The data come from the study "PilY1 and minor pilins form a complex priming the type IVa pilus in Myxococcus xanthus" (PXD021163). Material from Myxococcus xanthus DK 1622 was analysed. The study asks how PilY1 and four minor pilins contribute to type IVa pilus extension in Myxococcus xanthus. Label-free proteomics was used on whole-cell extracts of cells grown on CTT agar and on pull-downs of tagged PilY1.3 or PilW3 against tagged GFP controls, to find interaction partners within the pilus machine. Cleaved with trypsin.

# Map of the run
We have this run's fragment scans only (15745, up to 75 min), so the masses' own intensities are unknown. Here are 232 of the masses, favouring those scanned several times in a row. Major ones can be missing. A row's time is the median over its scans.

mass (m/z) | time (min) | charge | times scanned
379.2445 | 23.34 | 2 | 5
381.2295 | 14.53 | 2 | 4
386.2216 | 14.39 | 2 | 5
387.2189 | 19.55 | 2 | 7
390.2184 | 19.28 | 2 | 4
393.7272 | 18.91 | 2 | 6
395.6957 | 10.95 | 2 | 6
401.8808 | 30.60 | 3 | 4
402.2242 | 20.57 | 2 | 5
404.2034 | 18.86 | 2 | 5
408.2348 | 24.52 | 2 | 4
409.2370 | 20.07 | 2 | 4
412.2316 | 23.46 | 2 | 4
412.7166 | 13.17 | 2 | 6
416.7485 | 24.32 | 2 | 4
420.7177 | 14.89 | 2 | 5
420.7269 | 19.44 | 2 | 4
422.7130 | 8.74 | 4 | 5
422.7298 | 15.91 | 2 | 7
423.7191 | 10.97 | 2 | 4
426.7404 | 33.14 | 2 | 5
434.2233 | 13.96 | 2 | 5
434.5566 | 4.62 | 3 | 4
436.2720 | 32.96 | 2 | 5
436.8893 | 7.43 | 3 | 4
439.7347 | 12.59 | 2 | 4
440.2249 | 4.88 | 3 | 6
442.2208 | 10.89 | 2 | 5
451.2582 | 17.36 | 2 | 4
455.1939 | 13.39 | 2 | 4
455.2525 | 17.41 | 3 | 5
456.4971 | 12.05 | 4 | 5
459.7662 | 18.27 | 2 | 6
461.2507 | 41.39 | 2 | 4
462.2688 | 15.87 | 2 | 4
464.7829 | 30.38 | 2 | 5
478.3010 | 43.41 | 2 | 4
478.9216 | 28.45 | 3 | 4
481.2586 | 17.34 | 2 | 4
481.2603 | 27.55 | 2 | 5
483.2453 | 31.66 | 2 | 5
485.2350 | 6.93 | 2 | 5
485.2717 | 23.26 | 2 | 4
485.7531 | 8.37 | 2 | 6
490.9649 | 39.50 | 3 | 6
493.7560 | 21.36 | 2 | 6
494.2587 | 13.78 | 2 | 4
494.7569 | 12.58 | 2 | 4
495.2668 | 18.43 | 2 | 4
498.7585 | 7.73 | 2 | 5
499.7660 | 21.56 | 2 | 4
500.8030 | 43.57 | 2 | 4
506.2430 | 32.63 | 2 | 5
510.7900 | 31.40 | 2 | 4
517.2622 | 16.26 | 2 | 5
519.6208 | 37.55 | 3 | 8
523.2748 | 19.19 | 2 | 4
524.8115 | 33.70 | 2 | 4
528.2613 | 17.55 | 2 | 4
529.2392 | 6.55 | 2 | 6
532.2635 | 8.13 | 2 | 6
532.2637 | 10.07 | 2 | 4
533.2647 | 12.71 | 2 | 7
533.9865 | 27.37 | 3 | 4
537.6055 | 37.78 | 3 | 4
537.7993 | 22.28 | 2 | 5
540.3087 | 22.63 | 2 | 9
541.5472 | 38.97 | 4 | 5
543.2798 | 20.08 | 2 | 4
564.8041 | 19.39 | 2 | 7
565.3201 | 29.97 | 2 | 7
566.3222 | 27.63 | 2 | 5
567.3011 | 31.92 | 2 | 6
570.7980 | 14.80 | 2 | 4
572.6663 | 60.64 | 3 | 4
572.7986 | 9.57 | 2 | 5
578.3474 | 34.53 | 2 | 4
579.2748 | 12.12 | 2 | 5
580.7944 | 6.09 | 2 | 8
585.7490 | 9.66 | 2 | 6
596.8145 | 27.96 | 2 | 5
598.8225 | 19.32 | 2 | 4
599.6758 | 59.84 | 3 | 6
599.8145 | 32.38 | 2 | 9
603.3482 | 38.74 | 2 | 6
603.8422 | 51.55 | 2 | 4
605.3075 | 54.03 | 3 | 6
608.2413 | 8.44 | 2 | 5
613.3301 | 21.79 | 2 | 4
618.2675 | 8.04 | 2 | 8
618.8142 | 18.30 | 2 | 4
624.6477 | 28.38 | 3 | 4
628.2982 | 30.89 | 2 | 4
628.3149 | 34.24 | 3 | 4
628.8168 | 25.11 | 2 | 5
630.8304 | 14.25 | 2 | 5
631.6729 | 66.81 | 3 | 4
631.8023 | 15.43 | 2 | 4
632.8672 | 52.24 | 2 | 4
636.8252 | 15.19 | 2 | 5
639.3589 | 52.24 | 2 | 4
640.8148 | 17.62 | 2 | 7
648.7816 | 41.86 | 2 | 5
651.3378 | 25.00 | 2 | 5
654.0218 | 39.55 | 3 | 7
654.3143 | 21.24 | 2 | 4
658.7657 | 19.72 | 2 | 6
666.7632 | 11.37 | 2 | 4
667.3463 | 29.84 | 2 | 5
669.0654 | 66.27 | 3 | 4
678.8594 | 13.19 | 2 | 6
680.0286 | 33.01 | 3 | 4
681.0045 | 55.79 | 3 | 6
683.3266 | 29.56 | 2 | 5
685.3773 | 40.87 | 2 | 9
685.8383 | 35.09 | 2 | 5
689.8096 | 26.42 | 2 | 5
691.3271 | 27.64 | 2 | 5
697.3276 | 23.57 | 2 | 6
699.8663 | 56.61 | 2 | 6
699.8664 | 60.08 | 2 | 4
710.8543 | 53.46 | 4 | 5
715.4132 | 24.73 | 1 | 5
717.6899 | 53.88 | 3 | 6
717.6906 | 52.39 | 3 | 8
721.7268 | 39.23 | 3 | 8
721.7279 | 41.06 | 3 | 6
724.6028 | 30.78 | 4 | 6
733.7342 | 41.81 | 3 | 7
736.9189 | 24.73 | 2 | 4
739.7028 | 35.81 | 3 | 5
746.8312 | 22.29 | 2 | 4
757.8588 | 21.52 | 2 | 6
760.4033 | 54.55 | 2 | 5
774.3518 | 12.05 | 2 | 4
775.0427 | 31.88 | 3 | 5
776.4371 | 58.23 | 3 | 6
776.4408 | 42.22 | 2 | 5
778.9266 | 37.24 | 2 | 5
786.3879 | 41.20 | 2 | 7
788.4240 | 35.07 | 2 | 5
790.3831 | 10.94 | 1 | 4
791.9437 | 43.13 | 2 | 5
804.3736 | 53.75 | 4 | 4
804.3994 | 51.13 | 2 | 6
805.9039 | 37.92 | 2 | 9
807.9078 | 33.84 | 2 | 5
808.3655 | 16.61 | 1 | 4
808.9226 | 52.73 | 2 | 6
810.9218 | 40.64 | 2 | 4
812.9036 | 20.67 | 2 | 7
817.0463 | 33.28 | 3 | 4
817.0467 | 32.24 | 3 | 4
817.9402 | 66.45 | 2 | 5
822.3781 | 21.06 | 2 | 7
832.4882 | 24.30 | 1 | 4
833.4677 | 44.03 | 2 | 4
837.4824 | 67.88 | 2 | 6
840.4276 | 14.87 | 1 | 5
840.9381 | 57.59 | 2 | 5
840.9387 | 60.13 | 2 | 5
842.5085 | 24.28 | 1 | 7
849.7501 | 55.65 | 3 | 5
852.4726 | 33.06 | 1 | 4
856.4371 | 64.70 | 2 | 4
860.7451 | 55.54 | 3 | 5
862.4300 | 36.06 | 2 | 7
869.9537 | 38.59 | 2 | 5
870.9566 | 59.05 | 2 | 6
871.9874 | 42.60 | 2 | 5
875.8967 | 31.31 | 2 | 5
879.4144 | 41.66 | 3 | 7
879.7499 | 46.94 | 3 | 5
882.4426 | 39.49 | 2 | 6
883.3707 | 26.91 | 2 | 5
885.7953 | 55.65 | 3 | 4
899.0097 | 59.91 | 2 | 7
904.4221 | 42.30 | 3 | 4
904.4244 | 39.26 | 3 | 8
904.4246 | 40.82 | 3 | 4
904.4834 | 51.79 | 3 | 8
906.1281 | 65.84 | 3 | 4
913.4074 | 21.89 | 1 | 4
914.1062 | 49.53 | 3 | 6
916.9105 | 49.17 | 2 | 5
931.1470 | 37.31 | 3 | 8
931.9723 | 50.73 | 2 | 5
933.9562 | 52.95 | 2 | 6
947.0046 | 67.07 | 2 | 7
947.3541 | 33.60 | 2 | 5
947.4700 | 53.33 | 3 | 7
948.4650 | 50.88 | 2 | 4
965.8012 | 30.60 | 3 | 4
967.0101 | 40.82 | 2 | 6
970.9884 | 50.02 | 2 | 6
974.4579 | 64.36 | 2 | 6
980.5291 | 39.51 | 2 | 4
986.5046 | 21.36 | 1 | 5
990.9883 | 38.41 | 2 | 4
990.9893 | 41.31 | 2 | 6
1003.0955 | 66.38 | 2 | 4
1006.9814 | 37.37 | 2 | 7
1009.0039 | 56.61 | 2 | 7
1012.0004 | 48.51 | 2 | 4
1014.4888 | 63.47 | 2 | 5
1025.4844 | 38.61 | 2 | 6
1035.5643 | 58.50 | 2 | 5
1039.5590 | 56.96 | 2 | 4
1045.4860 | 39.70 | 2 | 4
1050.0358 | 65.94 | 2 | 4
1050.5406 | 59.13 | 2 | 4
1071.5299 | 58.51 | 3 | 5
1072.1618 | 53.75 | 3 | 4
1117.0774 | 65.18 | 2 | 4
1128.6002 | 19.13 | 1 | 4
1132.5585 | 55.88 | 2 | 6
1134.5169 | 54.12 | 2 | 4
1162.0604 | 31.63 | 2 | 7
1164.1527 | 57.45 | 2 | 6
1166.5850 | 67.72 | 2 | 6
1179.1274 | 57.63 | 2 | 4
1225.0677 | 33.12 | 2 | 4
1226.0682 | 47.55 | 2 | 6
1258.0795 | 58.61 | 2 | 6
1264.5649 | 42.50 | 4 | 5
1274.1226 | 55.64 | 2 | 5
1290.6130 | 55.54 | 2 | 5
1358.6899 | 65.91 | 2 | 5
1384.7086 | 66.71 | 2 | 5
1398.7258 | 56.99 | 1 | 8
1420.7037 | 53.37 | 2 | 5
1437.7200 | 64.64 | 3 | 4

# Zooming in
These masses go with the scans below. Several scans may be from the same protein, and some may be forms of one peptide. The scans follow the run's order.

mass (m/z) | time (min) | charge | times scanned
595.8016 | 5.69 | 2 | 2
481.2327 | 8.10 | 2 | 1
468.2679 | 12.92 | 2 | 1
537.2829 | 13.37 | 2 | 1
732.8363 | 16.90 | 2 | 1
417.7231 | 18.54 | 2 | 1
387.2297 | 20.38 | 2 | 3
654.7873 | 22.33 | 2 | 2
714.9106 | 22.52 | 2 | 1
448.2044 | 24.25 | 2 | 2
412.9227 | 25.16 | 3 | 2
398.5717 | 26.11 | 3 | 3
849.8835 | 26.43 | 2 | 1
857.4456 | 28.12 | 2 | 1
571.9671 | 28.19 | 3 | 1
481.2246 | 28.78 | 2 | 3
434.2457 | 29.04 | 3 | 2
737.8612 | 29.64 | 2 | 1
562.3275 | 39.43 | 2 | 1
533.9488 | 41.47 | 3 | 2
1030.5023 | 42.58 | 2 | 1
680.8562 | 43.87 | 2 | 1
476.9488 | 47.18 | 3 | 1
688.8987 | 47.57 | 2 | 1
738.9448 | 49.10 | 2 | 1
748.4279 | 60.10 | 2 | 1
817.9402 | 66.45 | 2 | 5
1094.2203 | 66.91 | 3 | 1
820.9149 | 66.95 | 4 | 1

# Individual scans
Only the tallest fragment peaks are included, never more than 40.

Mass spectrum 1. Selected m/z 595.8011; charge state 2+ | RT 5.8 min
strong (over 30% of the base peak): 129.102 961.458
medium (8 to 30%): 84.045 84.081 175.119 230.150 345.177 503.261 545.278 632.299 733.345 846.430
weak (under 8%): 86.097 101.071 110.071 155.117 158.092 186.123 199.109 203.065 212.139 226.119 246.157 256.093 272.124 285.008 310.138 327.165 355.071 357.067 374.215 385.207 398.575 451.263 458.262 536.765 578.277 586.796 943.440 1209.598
Top hit: TKDLTEEQAR - 0.90
Identified fragments: 175.119 y1, 246.157 y2, 374.215 y3, 503.261 y4, 632.299 y5, 733.345 y6, 846.430 y7, 961.458 y8, 545.278 y9^2, 230.150 b2, 345.177 b3, 458.262 b4, 158.092 y1-NH3, 943.440 y8-H2O, 536.765 y9-NH3^2, 212.139 b2-H2O, 327.165 b3-H2O, 586.796 parent-H2O^2, 84.045 Imm-E-H2O, 84.081 Imm-K-NH3, 86.097 Imm-L/I, 101.071 Imm-Q

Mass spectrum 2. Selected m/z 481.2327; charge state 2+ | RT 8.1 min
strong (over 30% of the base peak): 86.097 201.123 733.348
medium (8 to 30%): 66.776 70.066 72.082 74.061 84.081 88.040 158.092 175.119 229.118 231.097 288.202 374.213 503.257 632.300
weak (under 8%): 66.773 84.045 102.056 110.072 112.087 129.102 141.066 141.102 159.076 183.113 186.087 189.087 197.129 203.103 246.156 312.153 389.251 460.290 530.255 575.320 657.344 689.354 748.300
Against scan 1, this peptide measures about 229.14 Da lighter. Shared peaks include scan 1's y1, y2, y3, y4, y5 and y6. Shifted by that mass: that scan's b4 to 229.118 (b2 here).
Top hit: DLTEEQAR - 0.99
Identified fragments: 175.119 y1, 246.156 y2, 374.213 y3, 503.257 y4, 632.300 y5, 733.348 y6, 229.118 b2, 158.092 y1-NH3, 312.153 b3-H2O, 88.040 a1, 201.123 a2, 203.103 TE-CO internal, 231.097 TE internal, 74.061 Imm-T, 84.045 Imm-E-H2O, 86.097 Imm-L/I, 102.056 Imm-E, 112.087 Imm-R-NH3

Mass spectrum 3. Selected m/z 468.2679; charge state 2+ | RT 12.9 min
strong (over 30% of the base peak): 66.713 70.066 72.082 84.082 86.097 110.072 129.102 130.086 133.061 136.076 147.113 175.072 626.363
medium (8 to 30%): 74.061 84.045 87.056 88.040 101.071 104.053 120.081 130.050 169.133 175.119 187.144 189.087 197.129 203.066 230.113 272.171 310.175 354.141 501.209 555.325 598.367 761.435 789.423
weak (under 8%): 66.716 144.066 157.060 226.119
Top hit: RDAVLAYK - 0.90
Identified fragments: 147.113 y1, 310.175 y2, 555.325 b5, 626.363 b6, 789.423 b7, 129.102 y1-H2O, 130.086 y1-NH3, 598.367 a6, 761.435 a7, 72.082 Imm-V, 84.082 Imm-K-NH3, 86.097 Imm-L/I, 88.040 Imm-D, 136.076 Imm-Y

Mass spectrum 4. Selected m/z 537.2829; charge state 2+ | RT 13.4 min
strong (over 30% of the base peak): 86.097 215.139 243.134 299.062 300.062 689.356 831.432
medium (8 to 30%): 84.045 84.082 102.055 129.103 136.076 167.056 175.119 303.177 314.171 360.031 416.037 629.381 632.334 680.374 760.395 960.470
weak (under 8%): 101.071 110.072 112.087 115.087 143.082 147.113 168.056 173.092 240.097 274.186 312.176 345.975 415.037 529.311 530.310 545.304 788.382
Top hit: LEAAGSIEQR - 0.99
Identified fragments: 175.119 y1, 303.177 y2, 545.304 y4, 632.334 y5, 689.356 y6, 760.395 y7, 831.432 y8, 960.470 y9, 243.134 b2, 314.171 b3, 215.139 a2, 115.087 AA-CO internal, 143.082 AA internal, 84.045 Imm-E-H2O, 86.097 Imm-L/I, 101.071 Imm-Q, 102.055 Imm-E, 112.087 Imm-R-NH3

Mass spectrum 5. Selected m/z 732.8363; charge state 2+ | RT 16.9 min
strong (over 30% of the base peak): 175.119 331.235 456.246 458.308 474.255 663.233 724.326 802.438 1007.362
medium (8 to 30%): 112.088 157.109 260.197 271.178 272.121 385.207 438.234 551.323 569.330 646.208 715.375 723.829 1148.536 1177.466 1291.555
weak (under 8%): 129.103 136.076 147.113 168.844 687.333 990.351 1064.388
Top hit: RC[Carbamidomethyl]AC[Carbamidomethyl]DASADGLIR - 0.99
Identified fragments: 175.119 y1, 458.308 y4, 802.438 y8, 1148.536 y11, 663.233 b5, 1007.362 b9, 1064.388 b10, 1177.466 b11, 157.109 y1-H2O, 271.178 y2-NH3, 1291.555 y12-NH3, 646.208 b5-NH3, 990.351 b9-NH3, 723.829 parent-H2O^2, 724.326 parent-NH3^2, 112.088 Imm-R-NH3

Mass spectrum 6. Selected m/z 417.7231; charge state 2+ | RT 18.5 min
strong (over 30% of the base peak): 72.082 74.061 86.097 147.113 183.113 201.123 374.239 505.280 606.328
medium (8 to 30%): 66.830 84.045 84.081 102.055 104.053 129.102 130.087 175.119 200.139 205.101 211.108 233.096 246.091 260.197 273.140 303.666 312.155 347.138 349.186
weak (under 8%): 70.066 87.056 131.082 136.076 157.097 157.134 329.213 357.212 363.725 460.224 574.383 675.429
Top hit: EVTMNIK - 0.99
Identified fragments: 147.113 y1, 260.197 y2, 374.239 y3, 505.280 y4, 606.328 y5, 303.666 y5^2, 129.102 y1-H2O, 130.087 y1-NH3, 357.212 y3-NH3, 211.108 b2-H2O, 312.155 b3-H2O, 102.055 a1, 201.123 a2, 205.101 TM-CO internal, 233.096 TM internal, 246.091 MN internal, 347.138 TMN internal, 460.224 TMNI internal, 72.082 Imm-V, 74.061 Imm-T, 84.045 Imm-E-H2O, 84.081 Imm-K-NH3, 86.097 Imm-L/I, 87.056 Imm-N, 104.053 Imm-M

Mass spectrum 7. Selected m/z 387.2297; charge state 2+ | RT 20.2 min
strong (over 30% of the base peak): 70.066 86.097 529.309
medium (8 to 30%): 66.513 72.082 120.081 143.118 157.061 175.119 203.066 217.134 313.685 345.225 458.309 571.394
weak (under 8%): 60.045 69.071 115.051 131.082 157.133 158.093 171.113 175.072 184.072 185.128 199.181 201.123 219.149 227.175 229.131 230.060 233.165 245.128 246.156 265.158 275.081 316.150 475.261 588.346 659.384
Top hit: SDILVAR - 0.99
Identified fragments: 175.119 y1, 246.156 y2, 345.225 y3, 458.309 y4, 571.394 y5, 203.066 b2, 316.150 b3, 158.093 y1-NH3, 229.131 y2-NH3, 60.045 a1, 175.072 a2, 143.118 VA-CO internal, 171.113 VA internal, 199.181 IL-CO internal, 227.175 IL internal, 72.082 Imm-V, 86.097 Imm-L/I

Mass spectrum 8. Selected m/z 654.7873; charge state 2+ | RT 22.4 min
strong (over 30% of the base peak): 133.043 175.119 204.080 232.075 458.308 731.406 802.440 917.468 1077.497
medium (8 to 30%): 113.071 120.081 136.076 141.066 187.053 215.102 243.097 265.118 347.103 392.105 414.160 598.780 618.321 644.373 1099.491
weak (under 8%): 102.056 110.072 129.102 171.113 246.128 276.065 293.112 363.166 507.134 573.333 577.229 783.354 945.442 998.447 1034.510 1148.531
Against scan 5, this peptide measures about 156.10 Da lighter. Recurring here: that scan's y1, y4, y8 and y11. Moved by the same mass: scan 5's b5 to 507.134 (b4 here).
Top hit: C[Carbamidomethyl]AC[Carbamidomethyl]DASADGLIR - 0.99
Identified fragments: 175.119 y1, 458.308 y4, 573.333 y5, 644.373 y6, 731.406 y7, 802.440 y8, 917.468 y9, 1077.497 y10, 1148.531 y11, 232.075 b2, 392.105 b3, 507.134 b4, 133.043 a1, 204.080 a2, 171.113 GL internal, 276.065 C[Carbamidomethyl]D internal, 347.103 AC[Carbamidomethyl]D internal

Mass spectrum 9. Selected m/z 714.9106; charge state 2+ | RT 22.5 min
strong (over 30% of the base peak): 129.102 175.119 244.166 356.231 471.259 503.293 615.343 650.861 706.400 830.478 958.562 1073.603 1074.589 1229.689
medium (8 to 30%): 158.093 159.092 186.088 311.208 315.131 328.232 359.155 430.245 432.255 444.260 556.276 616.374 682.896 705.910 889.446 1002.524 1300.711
Top hit: KAGVDKDVLAAVSR - 0.99
Identified fragments: 175.119 y1, 432.255 y4, 503.293 y5, 616.374 y6, 830.478 y8, 958.562 y9, 1073.603 y10, 1229.689 y12, 615.343 y12^2, 1300.711 y13, 650.861 y13^2, 356.231 b4, 471.259 b5, 158.093 y1-NH3, 328.232 a4, 705.910 parent-H2O^2, 706.400 parent-NH3^2, 359.155 DKD internal

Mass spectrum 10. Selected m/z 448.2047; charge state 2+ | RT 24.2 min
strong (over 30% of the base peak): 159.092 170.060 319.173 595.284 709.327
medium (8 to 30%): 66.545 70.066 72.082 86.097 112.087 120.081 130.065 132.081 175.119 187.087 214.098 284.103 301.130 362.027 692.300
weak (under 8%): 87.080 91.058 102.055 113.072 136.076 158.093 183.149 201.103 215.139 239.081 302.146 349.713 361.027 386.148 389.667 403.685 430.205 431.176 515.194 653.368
Top hit: WNFEGSR - 0.99
Identified fragments: 175.119 y1, 319.173 y3, 595.284 y5, 709.327 y6, 301.130 b2, 158.093 y1-NH3, 302.146 y3-NH3, 430.205 y4-H2O, 692.300 y6-NH3, 284.103 b2-NH3, 431.176 b3-NH3, 102.055 Imm-E, 112.087 Imm-R-NH3, 120.081 Imm-F, 159.092 Imm-W

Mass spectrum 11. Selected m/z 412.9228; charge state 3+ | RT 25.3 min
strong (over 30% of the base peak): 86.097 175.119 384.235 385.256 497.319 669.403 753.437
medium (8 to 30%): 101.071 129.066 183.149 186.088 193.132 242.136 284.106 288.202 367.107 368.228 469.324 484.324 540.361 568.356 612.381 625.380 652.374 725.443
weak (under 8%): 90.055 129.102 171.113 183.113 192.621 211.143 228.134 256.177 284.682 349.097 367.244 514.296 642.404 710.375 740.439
Top hit: RVQLAGQVPLR - 0.99
Identified fragments: 175.119 y1, 288.202 y2, 385.256 y3, 193.132 y3^2, 484.324 y4, 612.381 y5, 669.403 y6, 740.439 y7, 256.177 b2, 384.235 b3, 192.621 b3^2, 497.319 b4, 568.356 b5, 284.682 b5^2, 625.380 b6, 753.437 b7, 367.244 y3-H2O, 368.228 y3-NH3, 652.374 y6-NH3, 469.324 a4, 540.361 a5, 725.443 a7, 129.066 AG internal, 183.149 PL-CO internal, 186.088 GQ internal, 211.143 PL internal, 228.134 VQ internal, 86.097 Imm-L/I, 101.071 Imm-Q

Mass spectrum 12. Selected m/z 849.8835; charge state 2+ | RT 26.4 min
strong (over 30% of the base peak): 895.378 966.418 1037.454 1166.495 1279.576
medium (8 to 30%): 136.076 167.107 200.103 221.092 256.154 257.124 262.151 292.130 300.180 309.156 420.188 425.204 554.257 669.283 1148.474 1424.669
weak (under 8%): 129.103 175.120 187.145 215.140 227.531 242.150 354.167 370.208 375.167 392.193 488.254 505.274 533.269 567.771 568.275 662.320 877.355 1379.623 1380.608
Top hit: YGAQLEAAPEDYESR - 0.99
Identified fragments: 175.120 y1, 262.151 y2, 554.257 y4, 669.283 y5, 895.378 y7, 966.418 y8, 1037.454 y9, 1166.495 y10, 1279.576 y11, 221.092 b2, 292.130 b3, 420.188 b4, 533.269 b5, 662.320 b6, 392.193 a4, 505.274 a5, 200.103 AQ internal, 242.150 QL internal, 257.124 GAQ internal, 370.208 GAQL internal, 136.076 Imm-Y

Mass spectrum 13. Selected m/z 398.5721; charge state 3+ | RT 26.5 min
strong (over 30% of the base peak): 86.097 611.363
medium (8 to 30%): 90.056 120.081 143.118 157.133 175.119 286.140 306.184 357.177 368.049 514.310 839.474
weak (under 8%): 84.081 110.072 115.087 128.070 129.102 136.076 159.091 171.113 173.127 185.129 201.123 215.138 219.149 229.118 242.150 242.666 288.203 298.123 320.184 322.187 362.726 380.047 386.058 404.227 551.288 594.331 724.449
Top hit: IAGIDLPPNKR - 0.99
Identified fragments: 175.119 y1, 514.310 y4, 611.363 y5, 306.184 y5^2, 724.449 y6, 362.726 y6^2, 839.474 y7, 185.129 b2, 242.150 b3, 594.331 y5-NH3, 157.133 a2, 143.118 GI-CO internal, 171.113 GI internal, 201.123 ID-CO internal, 229.118 ID internal, 286.140 GID internal, 357.177 AGID internal, 84.081 Imm-K-NH3, 86.097 Imm-L/I

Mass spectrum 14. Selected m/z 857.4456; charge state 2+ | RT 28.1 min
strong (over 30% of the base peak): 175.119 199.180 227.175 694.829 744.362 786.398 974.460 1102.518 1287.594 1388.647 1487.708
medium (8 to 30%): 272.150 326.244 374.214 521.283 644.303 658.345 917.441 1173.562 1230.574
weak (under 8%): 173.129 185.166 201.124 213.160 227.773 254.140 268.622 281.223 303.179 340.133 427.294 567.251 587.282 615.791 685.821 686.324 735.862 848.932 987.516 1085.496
Top hit: IIVTGGAQGMGAHFAQR - 0.99
Identified fragments: 175.119 y1, 303.179 y2, 374.214 y3, 521.283 y4, 658.345 y5, 786.398 y7, 917.441 y8, 974.460 y9, 1102.518 y10, 1173.562 y11, 587.282 y11^2, 1230.574 y12, 615.791 y12^2, 1287.594 y13, 644.303 y13^2, 1388.647 y14, 694.829 y14^2, 1487.708 y15, 744.362 y15^2, 227.175 b2, 326.244 b3, 427.294 b4, 1085.496 y10-NH3, 685.821 y14-H2O^2, 199.180 a2, 848.932 parent-NH3^2, 173.129 VT-CO internal, 185.166 IV-CO internal, 201.124 VT internal, 213.160 IV internal, 686.324 y14-H2O^2 isotope

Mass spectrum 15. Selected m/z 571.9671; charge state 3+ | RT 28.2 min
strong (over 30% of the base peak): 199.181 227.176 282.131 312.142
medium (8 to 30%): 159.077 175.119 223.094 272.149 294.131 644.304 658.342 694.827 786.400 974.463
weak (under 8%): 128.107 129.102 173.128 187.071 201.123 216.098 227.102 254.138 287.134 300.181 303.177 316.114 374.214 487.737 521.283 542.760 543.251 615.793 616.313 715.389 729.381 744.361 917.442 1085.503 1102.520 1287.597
Same neutral mass as scan 14, at another charge and at about the same time. Shared peaks include that scan's y8, y9, y10, y12^2, y13, y13^2, y14^2 and y15^2.
Top hit: IIVTGGAQGMGAHFAQR - 0.99
Identified fragments: 175.119 y1, 303.177 y2, 374.214 y3, 521.283 y4, 658.342 y5, 729.381 y6, 786.400 y7, 917.442 y8, 974.463 y9, 487.737 y9^2, 1102.520 y10, 615.793 y12^2, 1287.597 y13, 644.304 y13^2, 694.827 y14^2, 744.361 y15^2, 227.176 b2, 1085.503 y10-NH3, 543.251 y10-NH3^2, 199.181 a2, 159.077 TG internal, 173.128 VT-CO internal, 201.123 VT internal, 216.098 TGG internal, 287.134 TGGA internal

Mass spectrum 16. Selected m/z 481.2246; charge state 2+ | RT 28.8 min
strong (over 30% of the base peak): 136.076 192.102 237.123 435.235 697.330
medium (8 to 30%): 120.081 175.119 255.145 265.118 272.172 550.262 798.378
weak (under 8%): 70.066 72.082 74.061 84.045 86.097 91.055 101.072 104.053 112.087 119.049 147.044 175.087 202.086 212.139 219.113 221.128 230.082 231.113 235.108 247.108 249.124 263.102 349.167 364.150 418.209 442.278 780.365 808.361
Top hit: YTFDYPR - 0.99
Identified fragments: 175.119 y1, 272.172 y2, 435.235 y3, 550.262 y4, 697.330 y5, 349.167 y5^2, 798.378 y6, 265.118 b2, 255.145 y2-NH3, 418.209 y3-NH3, 780.365 y6-H2O, 247.108 b2-H2O, 237.123 a2, 221.128 TF-CO internal, 231.113 TF-H2O internal, 235.108 FD-CO internal, 249.124 TF internal, 263.102 FD internal, 364.150 TFD internal, 70.066 Imm-P, 74.061 Imm-T, 112.087 Imm-R-NH3, 120.081 Imm-F, 136.076 Imm-Y

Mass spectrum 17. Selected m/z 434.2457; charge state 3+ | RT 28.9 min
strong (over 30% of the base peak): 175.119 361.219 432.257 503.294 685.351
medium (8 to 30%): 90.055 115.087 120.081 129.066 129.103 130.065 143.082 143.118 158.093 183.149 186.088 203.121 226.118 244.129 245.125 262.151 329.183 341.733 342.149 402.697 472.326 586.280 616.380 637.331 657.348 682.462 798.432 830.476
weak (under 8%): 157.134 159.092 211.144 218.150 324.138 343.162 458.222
Relative to scan 9, the neutral mass is about 128.09 Da lighter. Shared peaks include that scan's y1, y4, y5, y6 and y8. Moved by the same mass: scan 9's b5 to 343.162 (b4 here).
Top hit: AGVDKDVLAAVSR - 0.99
Identified fragments: 175.119 y1, 262.151 y2, 361.219 y3, 432.257 y4, 503.294 y5, 616.380 y6, 830.476 y8, 129.066 b2, 343.162 b4, 586.280 b6, 685.351 b7, 798.432 b8, 158.093 y1-NH3, 245.125 y2-NH3, 115.087 AA-CO internal, 143.082 AA internal, 244.129 DK internal, 329.183 AAVS internal, 458.222 VDKD internal

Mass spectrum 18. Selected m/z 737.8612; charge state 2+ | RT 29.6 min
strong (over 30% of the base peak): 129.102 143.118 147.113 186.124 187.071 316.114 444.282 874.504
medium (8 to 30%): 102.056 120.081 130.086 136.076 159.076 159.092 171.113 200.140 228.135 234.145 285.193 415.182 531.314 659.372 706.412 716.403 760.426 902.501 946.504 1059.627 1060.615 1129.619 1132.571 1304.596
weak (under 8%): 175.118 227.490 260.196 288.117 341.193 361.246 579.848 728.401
Top hit: VADGGEWTQSPLSK - 0.99
Identified fragments: 147.113 y1, 234.145 y2, 444.282 y4, 531.314 y5, 659.372 y6, 760.426 y7, 946.504 y8, 1132.571 y10, 1304.596 y12, 171.113 b2, 129.102 y1-H2O, 130.086 y1-NH3, 143.118 a2, 102.056 Imm-E, 159.092 Imm-W

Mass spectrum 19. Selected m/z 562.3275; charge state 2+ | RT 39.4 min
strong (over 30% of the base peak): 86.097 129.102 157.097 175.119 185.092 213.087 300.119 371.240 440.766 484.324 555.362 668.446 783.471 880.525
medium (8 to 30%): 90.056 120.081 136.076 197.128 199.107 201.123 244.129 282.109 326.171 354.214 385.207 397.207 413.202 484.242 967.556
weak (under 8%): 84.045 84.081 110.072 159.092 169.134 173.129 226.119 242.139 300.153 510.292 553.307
Top hit: GVSPDLAIPVR - 0.99
Identified fragments: 175.119 y1, 371.240 y3, 484.324 y4, 555.362 y5, 668.446 y6, 783.471 y7, 880.525 y8, 440.766 y8^2, 967.556 y9, 157.097 b2, 244.129 b3, 354.214 y3-NH3, 226.119 b3-H2O, 129.102 a2, 169.134 PV-CO internal, 185.092 SP internal, 197.128 PV internal, 213.087 PD internal, 282.109 SPD-H2O internal, 300.119 SPD internal, 300.153 DLA internal, 326.171 PDL internal, 397.207 PDLA internal, 413.202 SPDL internal, 510.292 PDLAI internal, 86.097 Imm-L/I

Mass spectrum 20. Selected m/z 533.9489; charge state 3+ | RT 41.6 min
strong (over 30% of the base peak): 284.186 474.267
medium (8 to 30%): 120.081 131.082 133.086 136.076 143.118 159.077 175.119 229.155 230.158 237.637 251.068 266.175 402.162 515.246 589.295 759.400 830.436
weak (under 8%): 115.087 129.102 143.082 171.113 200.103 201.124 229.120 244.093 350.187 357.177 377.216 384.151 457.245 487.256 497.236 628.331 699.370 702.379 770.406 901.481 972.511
Top hit: SAQDIIAAAGIDPTTR - 0.99
Identified fragments: 175.119 y1, 377.216 y3, 474.267 y4, 237.637 y4^2, 589.295 y5, 702.379 y6, 759.400 y7, 830.436 y8, 901.481 y9, 972.511 y10, 159.077 b2, 402.162 b4, 515.246 b5, 628.331 b6, 699.370 b7, 770.406 b8, 457.245 y4-NH3, 384.151 b4-H2O, 497.236 b5-H2O, 131.082 a2, 115.087 AA-CO internal, 143.082 AA internal, 143.118 GI-CO internal, 171.113 GI internal, 200.103 AQ internal, 201.124 DI-CO internal, 229.120 DI internal, 244.093 QD internal, 357.177 QDI internal

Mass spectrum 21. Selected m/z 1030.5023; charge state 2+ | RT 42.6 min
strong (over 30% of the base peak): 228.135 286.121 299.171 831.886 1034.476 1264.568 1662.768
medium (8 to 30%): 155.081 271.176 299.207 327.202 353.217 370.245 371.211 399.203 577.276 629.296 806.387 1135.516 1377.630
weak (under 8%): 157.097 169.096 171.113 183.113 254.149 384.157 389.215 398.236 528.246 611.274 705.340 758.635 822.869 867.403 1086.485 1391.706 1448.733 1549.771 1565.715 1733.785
Top hit: VGAVAPGMIETPMTQGMNQK - 0.99
Identified fragments: 389.215 y3, 577.276 y5, 705.340 y6, 806.387 y7, 1034.476 y9, 1135.516 y10, 1264.568 y11, 1565.715 y14, 1662.768 y15, 831.886 y15^2, 1733.785 y16, 867.403 y16^2, 157.097 b2, 228.135 b3, 327.202 b4, 398.236 b5, 299.207 a4, 370.245 a5, 155.081 PG internal, 169.096 AP internal, 171.113 AV internal, 286.121 PGM internal, 299.171 GAVA internal, 399.203 PGMI internal, 528.246 PGMIE internal, 629.296 PGMIET internal

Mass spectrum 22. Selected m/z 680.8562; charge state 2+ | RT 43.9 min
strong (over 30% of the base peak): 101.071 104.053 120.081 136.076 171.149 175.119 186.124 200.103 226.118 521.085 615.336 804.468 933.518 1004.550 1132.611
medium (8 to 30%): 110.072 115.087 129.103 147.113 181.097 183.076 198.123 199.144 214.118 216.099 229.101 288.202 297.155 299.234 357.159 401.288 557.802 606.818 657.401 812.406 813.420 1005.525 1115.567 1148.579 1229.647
Top hit: MPQAEFQQILR - 0.99
Identified fragments: 175.119 y1, 288.202 y2, 401.288 y3, 657.401 y5, 804.468 y6, 933.518 y7, 1004.550 y8, 1132.611 y9, 1229.647 y10, 615.336 y10^2, 229.101 b2, 357.159 b3, 557.802 y9-H2O^2, 606.818 y10-NH3^2, 198.123 PQ-CO internal, 200.103 QA internal, 226.118 PQ internal, 297.155 PQA internal, 101.071 Imm-Q, 104.053 Imm-M, 120.081 Imm-F

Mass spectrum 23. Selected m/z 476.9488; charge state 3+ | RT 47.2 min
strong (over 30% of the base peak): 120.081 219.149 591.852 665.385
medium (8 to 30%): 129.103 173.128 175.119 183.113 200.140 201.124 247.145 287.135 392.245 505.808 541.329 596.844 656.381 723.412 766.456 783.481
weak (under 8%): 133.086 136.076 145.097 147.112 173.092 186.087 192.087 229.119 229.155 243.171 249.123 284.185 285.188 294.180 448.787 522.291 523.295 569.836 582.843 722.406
Top hit: VFTANIPELLRR - 0.99
Identified fragments: 175.119 y1, 783.481 y6, 392.245 y6^2, 448.787 y7^2, 505.808 y8^2, 541.329 y9^2, 591.852 y10^2, 665.385 y11^2, 247.145 b2, 766.456 y6-NH3, 582.843 y10-H2O^2, 656.381 y11-H2O^2, 219.149 a2, 145.097 TA-CO internal, 173.092 TA internal, 186.087 AN internal, 249.123 FT internal, 287.135 TAN internal, 120.081 Imm-F

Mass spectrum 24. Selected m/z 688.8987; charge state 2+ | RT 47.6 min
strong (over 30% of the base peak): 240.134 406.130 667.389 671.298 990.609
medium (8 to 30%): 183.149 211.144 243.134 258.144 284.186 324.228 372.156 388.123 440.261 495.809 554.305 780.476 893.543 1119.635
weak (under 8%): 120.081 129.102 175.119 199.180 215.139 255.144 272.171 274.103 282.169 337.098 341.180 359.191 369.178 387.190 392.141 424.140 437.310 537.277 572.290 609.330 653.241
Top hit: GSLEPLLLNPAPR - 0.99
Identified fragments: 175.119 y1, 272.171 y2, 440.261 y4, 554.305 y5, 667.389 y6, 780.476 y7, 990.609 y9, 495.809 y9^2, 258.144 b3, 387.190 b4, 255.144 y2-NH3, 537.277 y5-NH3, 240.134 b3-H2O, 369.178 b4-H2O, 359.191 a4, 183.149 PL-CO internal, 211.144 PL internal, 215.139 LE-CO internal, 243.134 LE internal, 324.228 PLL internal, 437.310 PLLL internal

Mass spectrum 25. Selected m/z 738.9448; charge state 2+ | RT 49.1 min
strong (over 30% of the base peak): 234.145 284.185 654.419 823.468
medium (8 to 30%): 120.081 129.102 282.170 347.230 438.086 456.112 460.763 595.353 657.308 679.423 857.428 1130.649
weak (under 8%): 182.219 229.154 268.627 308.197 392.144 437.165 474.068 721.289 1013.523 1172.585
Top hit: RLPLDIDPPIISK - 0.90
Identified fragments: 234.145 y2, 347.230 y3, 654.419 y6, 595.353 b5, 823.468 b7, 460.763 b8^2, 1130.649 b10, 129.102 y1-H2O, 308.197 PPI internal

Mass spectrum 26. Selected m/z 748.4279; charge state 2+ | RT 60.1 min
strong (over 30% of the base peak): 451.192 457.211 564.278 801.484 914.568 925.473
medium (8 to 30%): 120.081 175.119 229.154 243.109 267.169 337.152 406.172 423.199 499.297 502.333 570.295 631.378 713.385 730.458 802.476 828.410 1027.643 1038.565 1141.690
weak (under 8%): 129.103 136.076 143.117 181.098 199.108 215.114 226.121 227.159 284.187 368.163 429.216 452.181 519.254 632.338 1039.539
Top hit: EPQNLLAVETLLR - 0.99
Identified fragments: 175.119 y1, 502.333 y4, 631.378 y5, 801.484 y7, 914.568 y8, 1027.643 y9, 1141.690 y10, 337.152 b3-H2O, 451.192 b4-H2O, 452.181 b4-NH3, 564.278 b5-H2O, 199.108 a2, 215.114 QN-CO internal, 243.109 QN internal

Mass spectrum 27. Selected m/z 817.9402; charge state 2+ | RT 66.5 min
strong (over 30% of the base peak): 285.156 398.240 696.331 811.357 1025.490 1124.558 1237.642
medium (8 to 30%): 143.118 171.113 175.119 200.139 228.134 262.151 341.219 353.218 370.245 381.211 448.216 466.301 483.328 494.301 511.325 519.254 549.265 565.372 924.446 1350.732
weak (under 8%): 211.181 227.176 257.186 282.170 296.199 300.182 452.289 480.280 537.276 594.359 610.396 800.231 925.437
Top hit: GLNLLVTLDFTGESR - 0.99
Identified fragments: 175.119 y1, 262.151 y2, 448.216 y4, 549.265 y5, 696.331 y6, 811.357 y7, 924.446 y8, 1025.490 y9, 1124.558 y10, 1237.642 y11, 1350.732 y12, 171.113 b2, 285.156 b3, 398.240 b4, 511.325 b5, 610.396 b6, 381.211 b4-NH3, 494.301 b5-NH3, 143.118 a2, 370.245 a4, 483.328 a5, 200.139 LN-CO internal, 227.176 LL internal, 228.134 LN internal, 341.219 LNL internal

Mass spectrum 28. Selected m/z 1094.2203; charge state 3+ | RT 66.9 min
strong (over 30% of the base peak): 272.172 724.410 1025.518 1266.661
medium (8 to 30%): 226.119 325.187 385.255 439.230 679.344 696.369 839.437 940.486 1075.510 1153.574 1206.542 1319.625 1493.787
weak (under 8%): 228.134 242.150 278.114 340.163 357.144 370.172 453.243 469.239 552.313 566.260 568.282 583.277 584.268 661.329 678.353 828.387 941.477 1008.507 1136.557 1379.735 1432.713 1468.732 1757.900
Top hit: GSPQVNLPFPSGDVQTYNIIQWDPNQLPR - 0.99
Identified fragments: 272.172 y2, 385.255 y3, 724.410 y6, 839.437 y7, 1025.518 y8, 1153.574 y9, 1266.661 y10, 1379.735 y11, 1493.787 y12, 1757.900 y14, 370.172 b4, 469.239 b5, 583.277 b6, 696.369 b7, 940.486 b9, 1136.557 y9-NH3, 568.282 y9-H2O^2, 566.260 b6-NH3, 678.353 b7-H2O, 679.344 b7-NH3, 226.119 PQ internal, 228.134 QV internal, 242.150 IQ internal, 278.114 YN internal, 325.187 PQV internal, 340.163 PNQ internal, 439.230 PQVN internal, 453.243 PNQL internal, 552.313 PQVNL internal, 584.268 PSGDVQ internal

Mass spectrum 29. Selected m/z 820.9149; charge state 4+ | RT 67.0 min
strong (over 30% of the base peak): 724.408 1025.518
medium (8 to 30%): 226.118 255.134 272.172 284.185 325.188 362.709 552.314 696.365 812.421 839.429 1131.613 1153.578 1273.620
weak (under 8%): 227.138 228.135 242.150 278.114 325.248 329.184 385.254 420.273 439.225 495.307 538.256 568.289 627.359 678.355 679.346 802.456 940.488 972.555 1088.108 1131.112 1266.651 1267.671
The same neutral mass as scan 28, in a different charge state and at about the same time. Recurring here: that scan's b9, y2, y3, y6, y7, y8, y9 and y10.
Top hit: GSPQVNLPFPSGDVQTYNIIQWDPNQLPR - 0.90
Identified fragments: 272.172 y2, 385.254 y3, 627.359 y5, 724.408 y6, 362.709 y6^2, 839.429 y7, 1025.518 y8, 1153.578 y9, 1266.651 y10, 696.365 b7, 940.488 b9, 495.307 y4-H2O, 568.289 y9-H2O^2, 678.355 b7-H2O, 679.346 b7-NH3, 226.118 PQ internal, 228.135 QV internal, 242.150 IQ internal, 278.114 YN internal, 325.188 PQV internal, 329.184 VQT internal, 552.314 PQVNL internal

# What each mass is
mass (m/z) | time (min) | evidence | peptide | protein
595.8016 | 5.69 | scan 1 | TKDLTEEQAR | rpsM
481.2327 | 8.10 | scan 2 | DLTEEQAR | rpsM
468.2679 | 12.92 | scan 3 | RDAVLAYK | Uncharacterized protein (Q1D0K0)
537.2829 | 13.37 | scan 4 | LEAAGSIEQR | agmK
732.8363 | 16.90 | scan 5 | RC[Carbamidomethyl]AC[Carbamidomethyl]DASADGLIR | Uncharacterized protein (Q1D0K0)
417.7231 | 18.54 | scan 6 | EVTMNIK | rpsM
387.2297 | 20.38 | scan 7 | SDILVAR | Uncharacterized protein (Q1D0K0)
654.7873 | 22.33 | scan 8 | C[Carbamidomethyl]AC[Carbamidomethyl]DASADGLIR | Uncharacterized protein (Q1D0K0)
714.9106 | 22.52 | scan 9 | KAGVDKDVLAAVSR | Uncharacterized protein (Q1D0K0)
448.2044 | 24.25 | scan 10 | WNFEGSR | Uncharacterized protein (Q1D0K0)
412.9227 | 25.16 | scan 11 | RVQLAGQVPLR | Uncharacterized protein (Q1D0K0)
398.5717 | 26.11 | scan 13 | IAGIDLPPNKR | rpsM
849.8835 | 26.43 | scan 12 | YGAQLEAAPEDYESR | Sodium ABC transporter, permease protein (Q1CXD0)
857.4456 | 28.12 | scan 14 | IIVTGGAQGMGAHFAQR | Oxidoreductase, short chain dehydrogenase/reductase family (Q1DFT0)
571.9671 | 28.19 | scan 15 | IIVTGGAQGMGAHFAQR | Oxidoreductase, short chain dehydrogenase/reductase family (Q1DFT0)
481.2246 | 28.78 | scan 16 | YTFDYPR | Uncharacterized protein (Q1D0K0)
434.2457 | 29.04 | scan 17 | AGVDKDVLAAVSR | Uncharacterized protein (Q1D0K0)
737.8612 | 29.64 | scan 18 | VADGGEWTQSPLSK | aspS
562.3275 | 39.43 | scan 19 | GVSPDLAIPVR | Sodium ABC transporter, permease protein (Q1CXD0)
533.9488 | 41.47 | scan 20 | SAQDIIAAAGIDPTTR | rpsM
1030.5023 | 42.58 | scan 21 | VGAVAPGMIETPMTQGMNQK | Oxidoreductase, short chain dehydrogenase/reductase family (Q1DFT0)
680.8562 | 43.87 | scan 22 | MPQAEFQQILR | Efflux transporter, AcrB/AcrD/AcrF family, inner membrane component (Q1D5J0)
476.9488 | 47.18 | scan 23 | VFTANIPELLRR | Uncharacterized protein (Q1D0K0)
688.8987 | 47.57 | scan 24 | GSLEPLLLNPAPR | Sodium ABC transporter, permease protein (Q1CXD0)
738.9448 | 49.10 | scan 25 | RLPLDIDPPIISK | Efflux transporter, AcrB/AcrD/AcrF family, inner membrane component (Q1D5J0)
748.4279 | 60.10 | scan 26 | EPQNLLAVETLLR | agmK
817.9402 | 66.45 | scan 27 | GLNLLVTLDFTGESR | Uncharacterized protein (Q1D0K0)
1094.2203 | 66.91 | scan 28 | GSPQVNLPFPSGDVQTYNIIQWDPNQLPR | Uncharacterized protein (Q1D0K0)
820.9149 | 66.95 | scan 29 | GSPQVNLPFPSGDVQTYNIIQWDPNQLPR | Uncharacterized protein (Q1D0K0)

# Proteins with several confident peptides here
- Scans 1, 2, 6, 13 and 20: 5 peptides of Small ribosomal subunit protein uS13 (rpsM, Q1D751). These scans cover residues 4-14, 29-54 and 73-79 of its 127 residues.
- Scans 3, 5, 7, 8, 9, 10, 11, 16, 17, 23, 27, 28 and 29: 12 peptides of Uncharacterized protein (MXAN_5685, Q1D0K0). These scans cover residues 25-53, 89-101, 104-117, 125-139, 158-169, 180-186, 190-200, 234-240 and 255-269 of its 275 residues.
- Scans 4 and 26: 2 peptides of Adventurous gliding motility protein AgmK (agmK, Q1D2V1). These scans cover residues 1980-1992 and 2660-2669 of its 3822 residues.
- Scans 12, 19 and 24: 3 peptides of Sodium ABC transporter, permease protein (MXAN_6826, Q1CXD0). These scans cover residues 74-88, 154-164 and 211-223 of its 390 residues.
- Scans 14, 15 and 21: 2 peptides of Oxidoreductase, short chain dehydrogenase/reductase family (MXAN_0211, Q1DFT0). These scans cover residues 8-24 and 183-202 of its 248 residues.
- Scans 22 and 25: 2 peptides of Efflux transporter, AcrB/AcrD/AcrF family, inner membrane component (MXAN_3903, Q1D5J0). These scans cover residues 118-130 and 621-631 of its 1041 residues.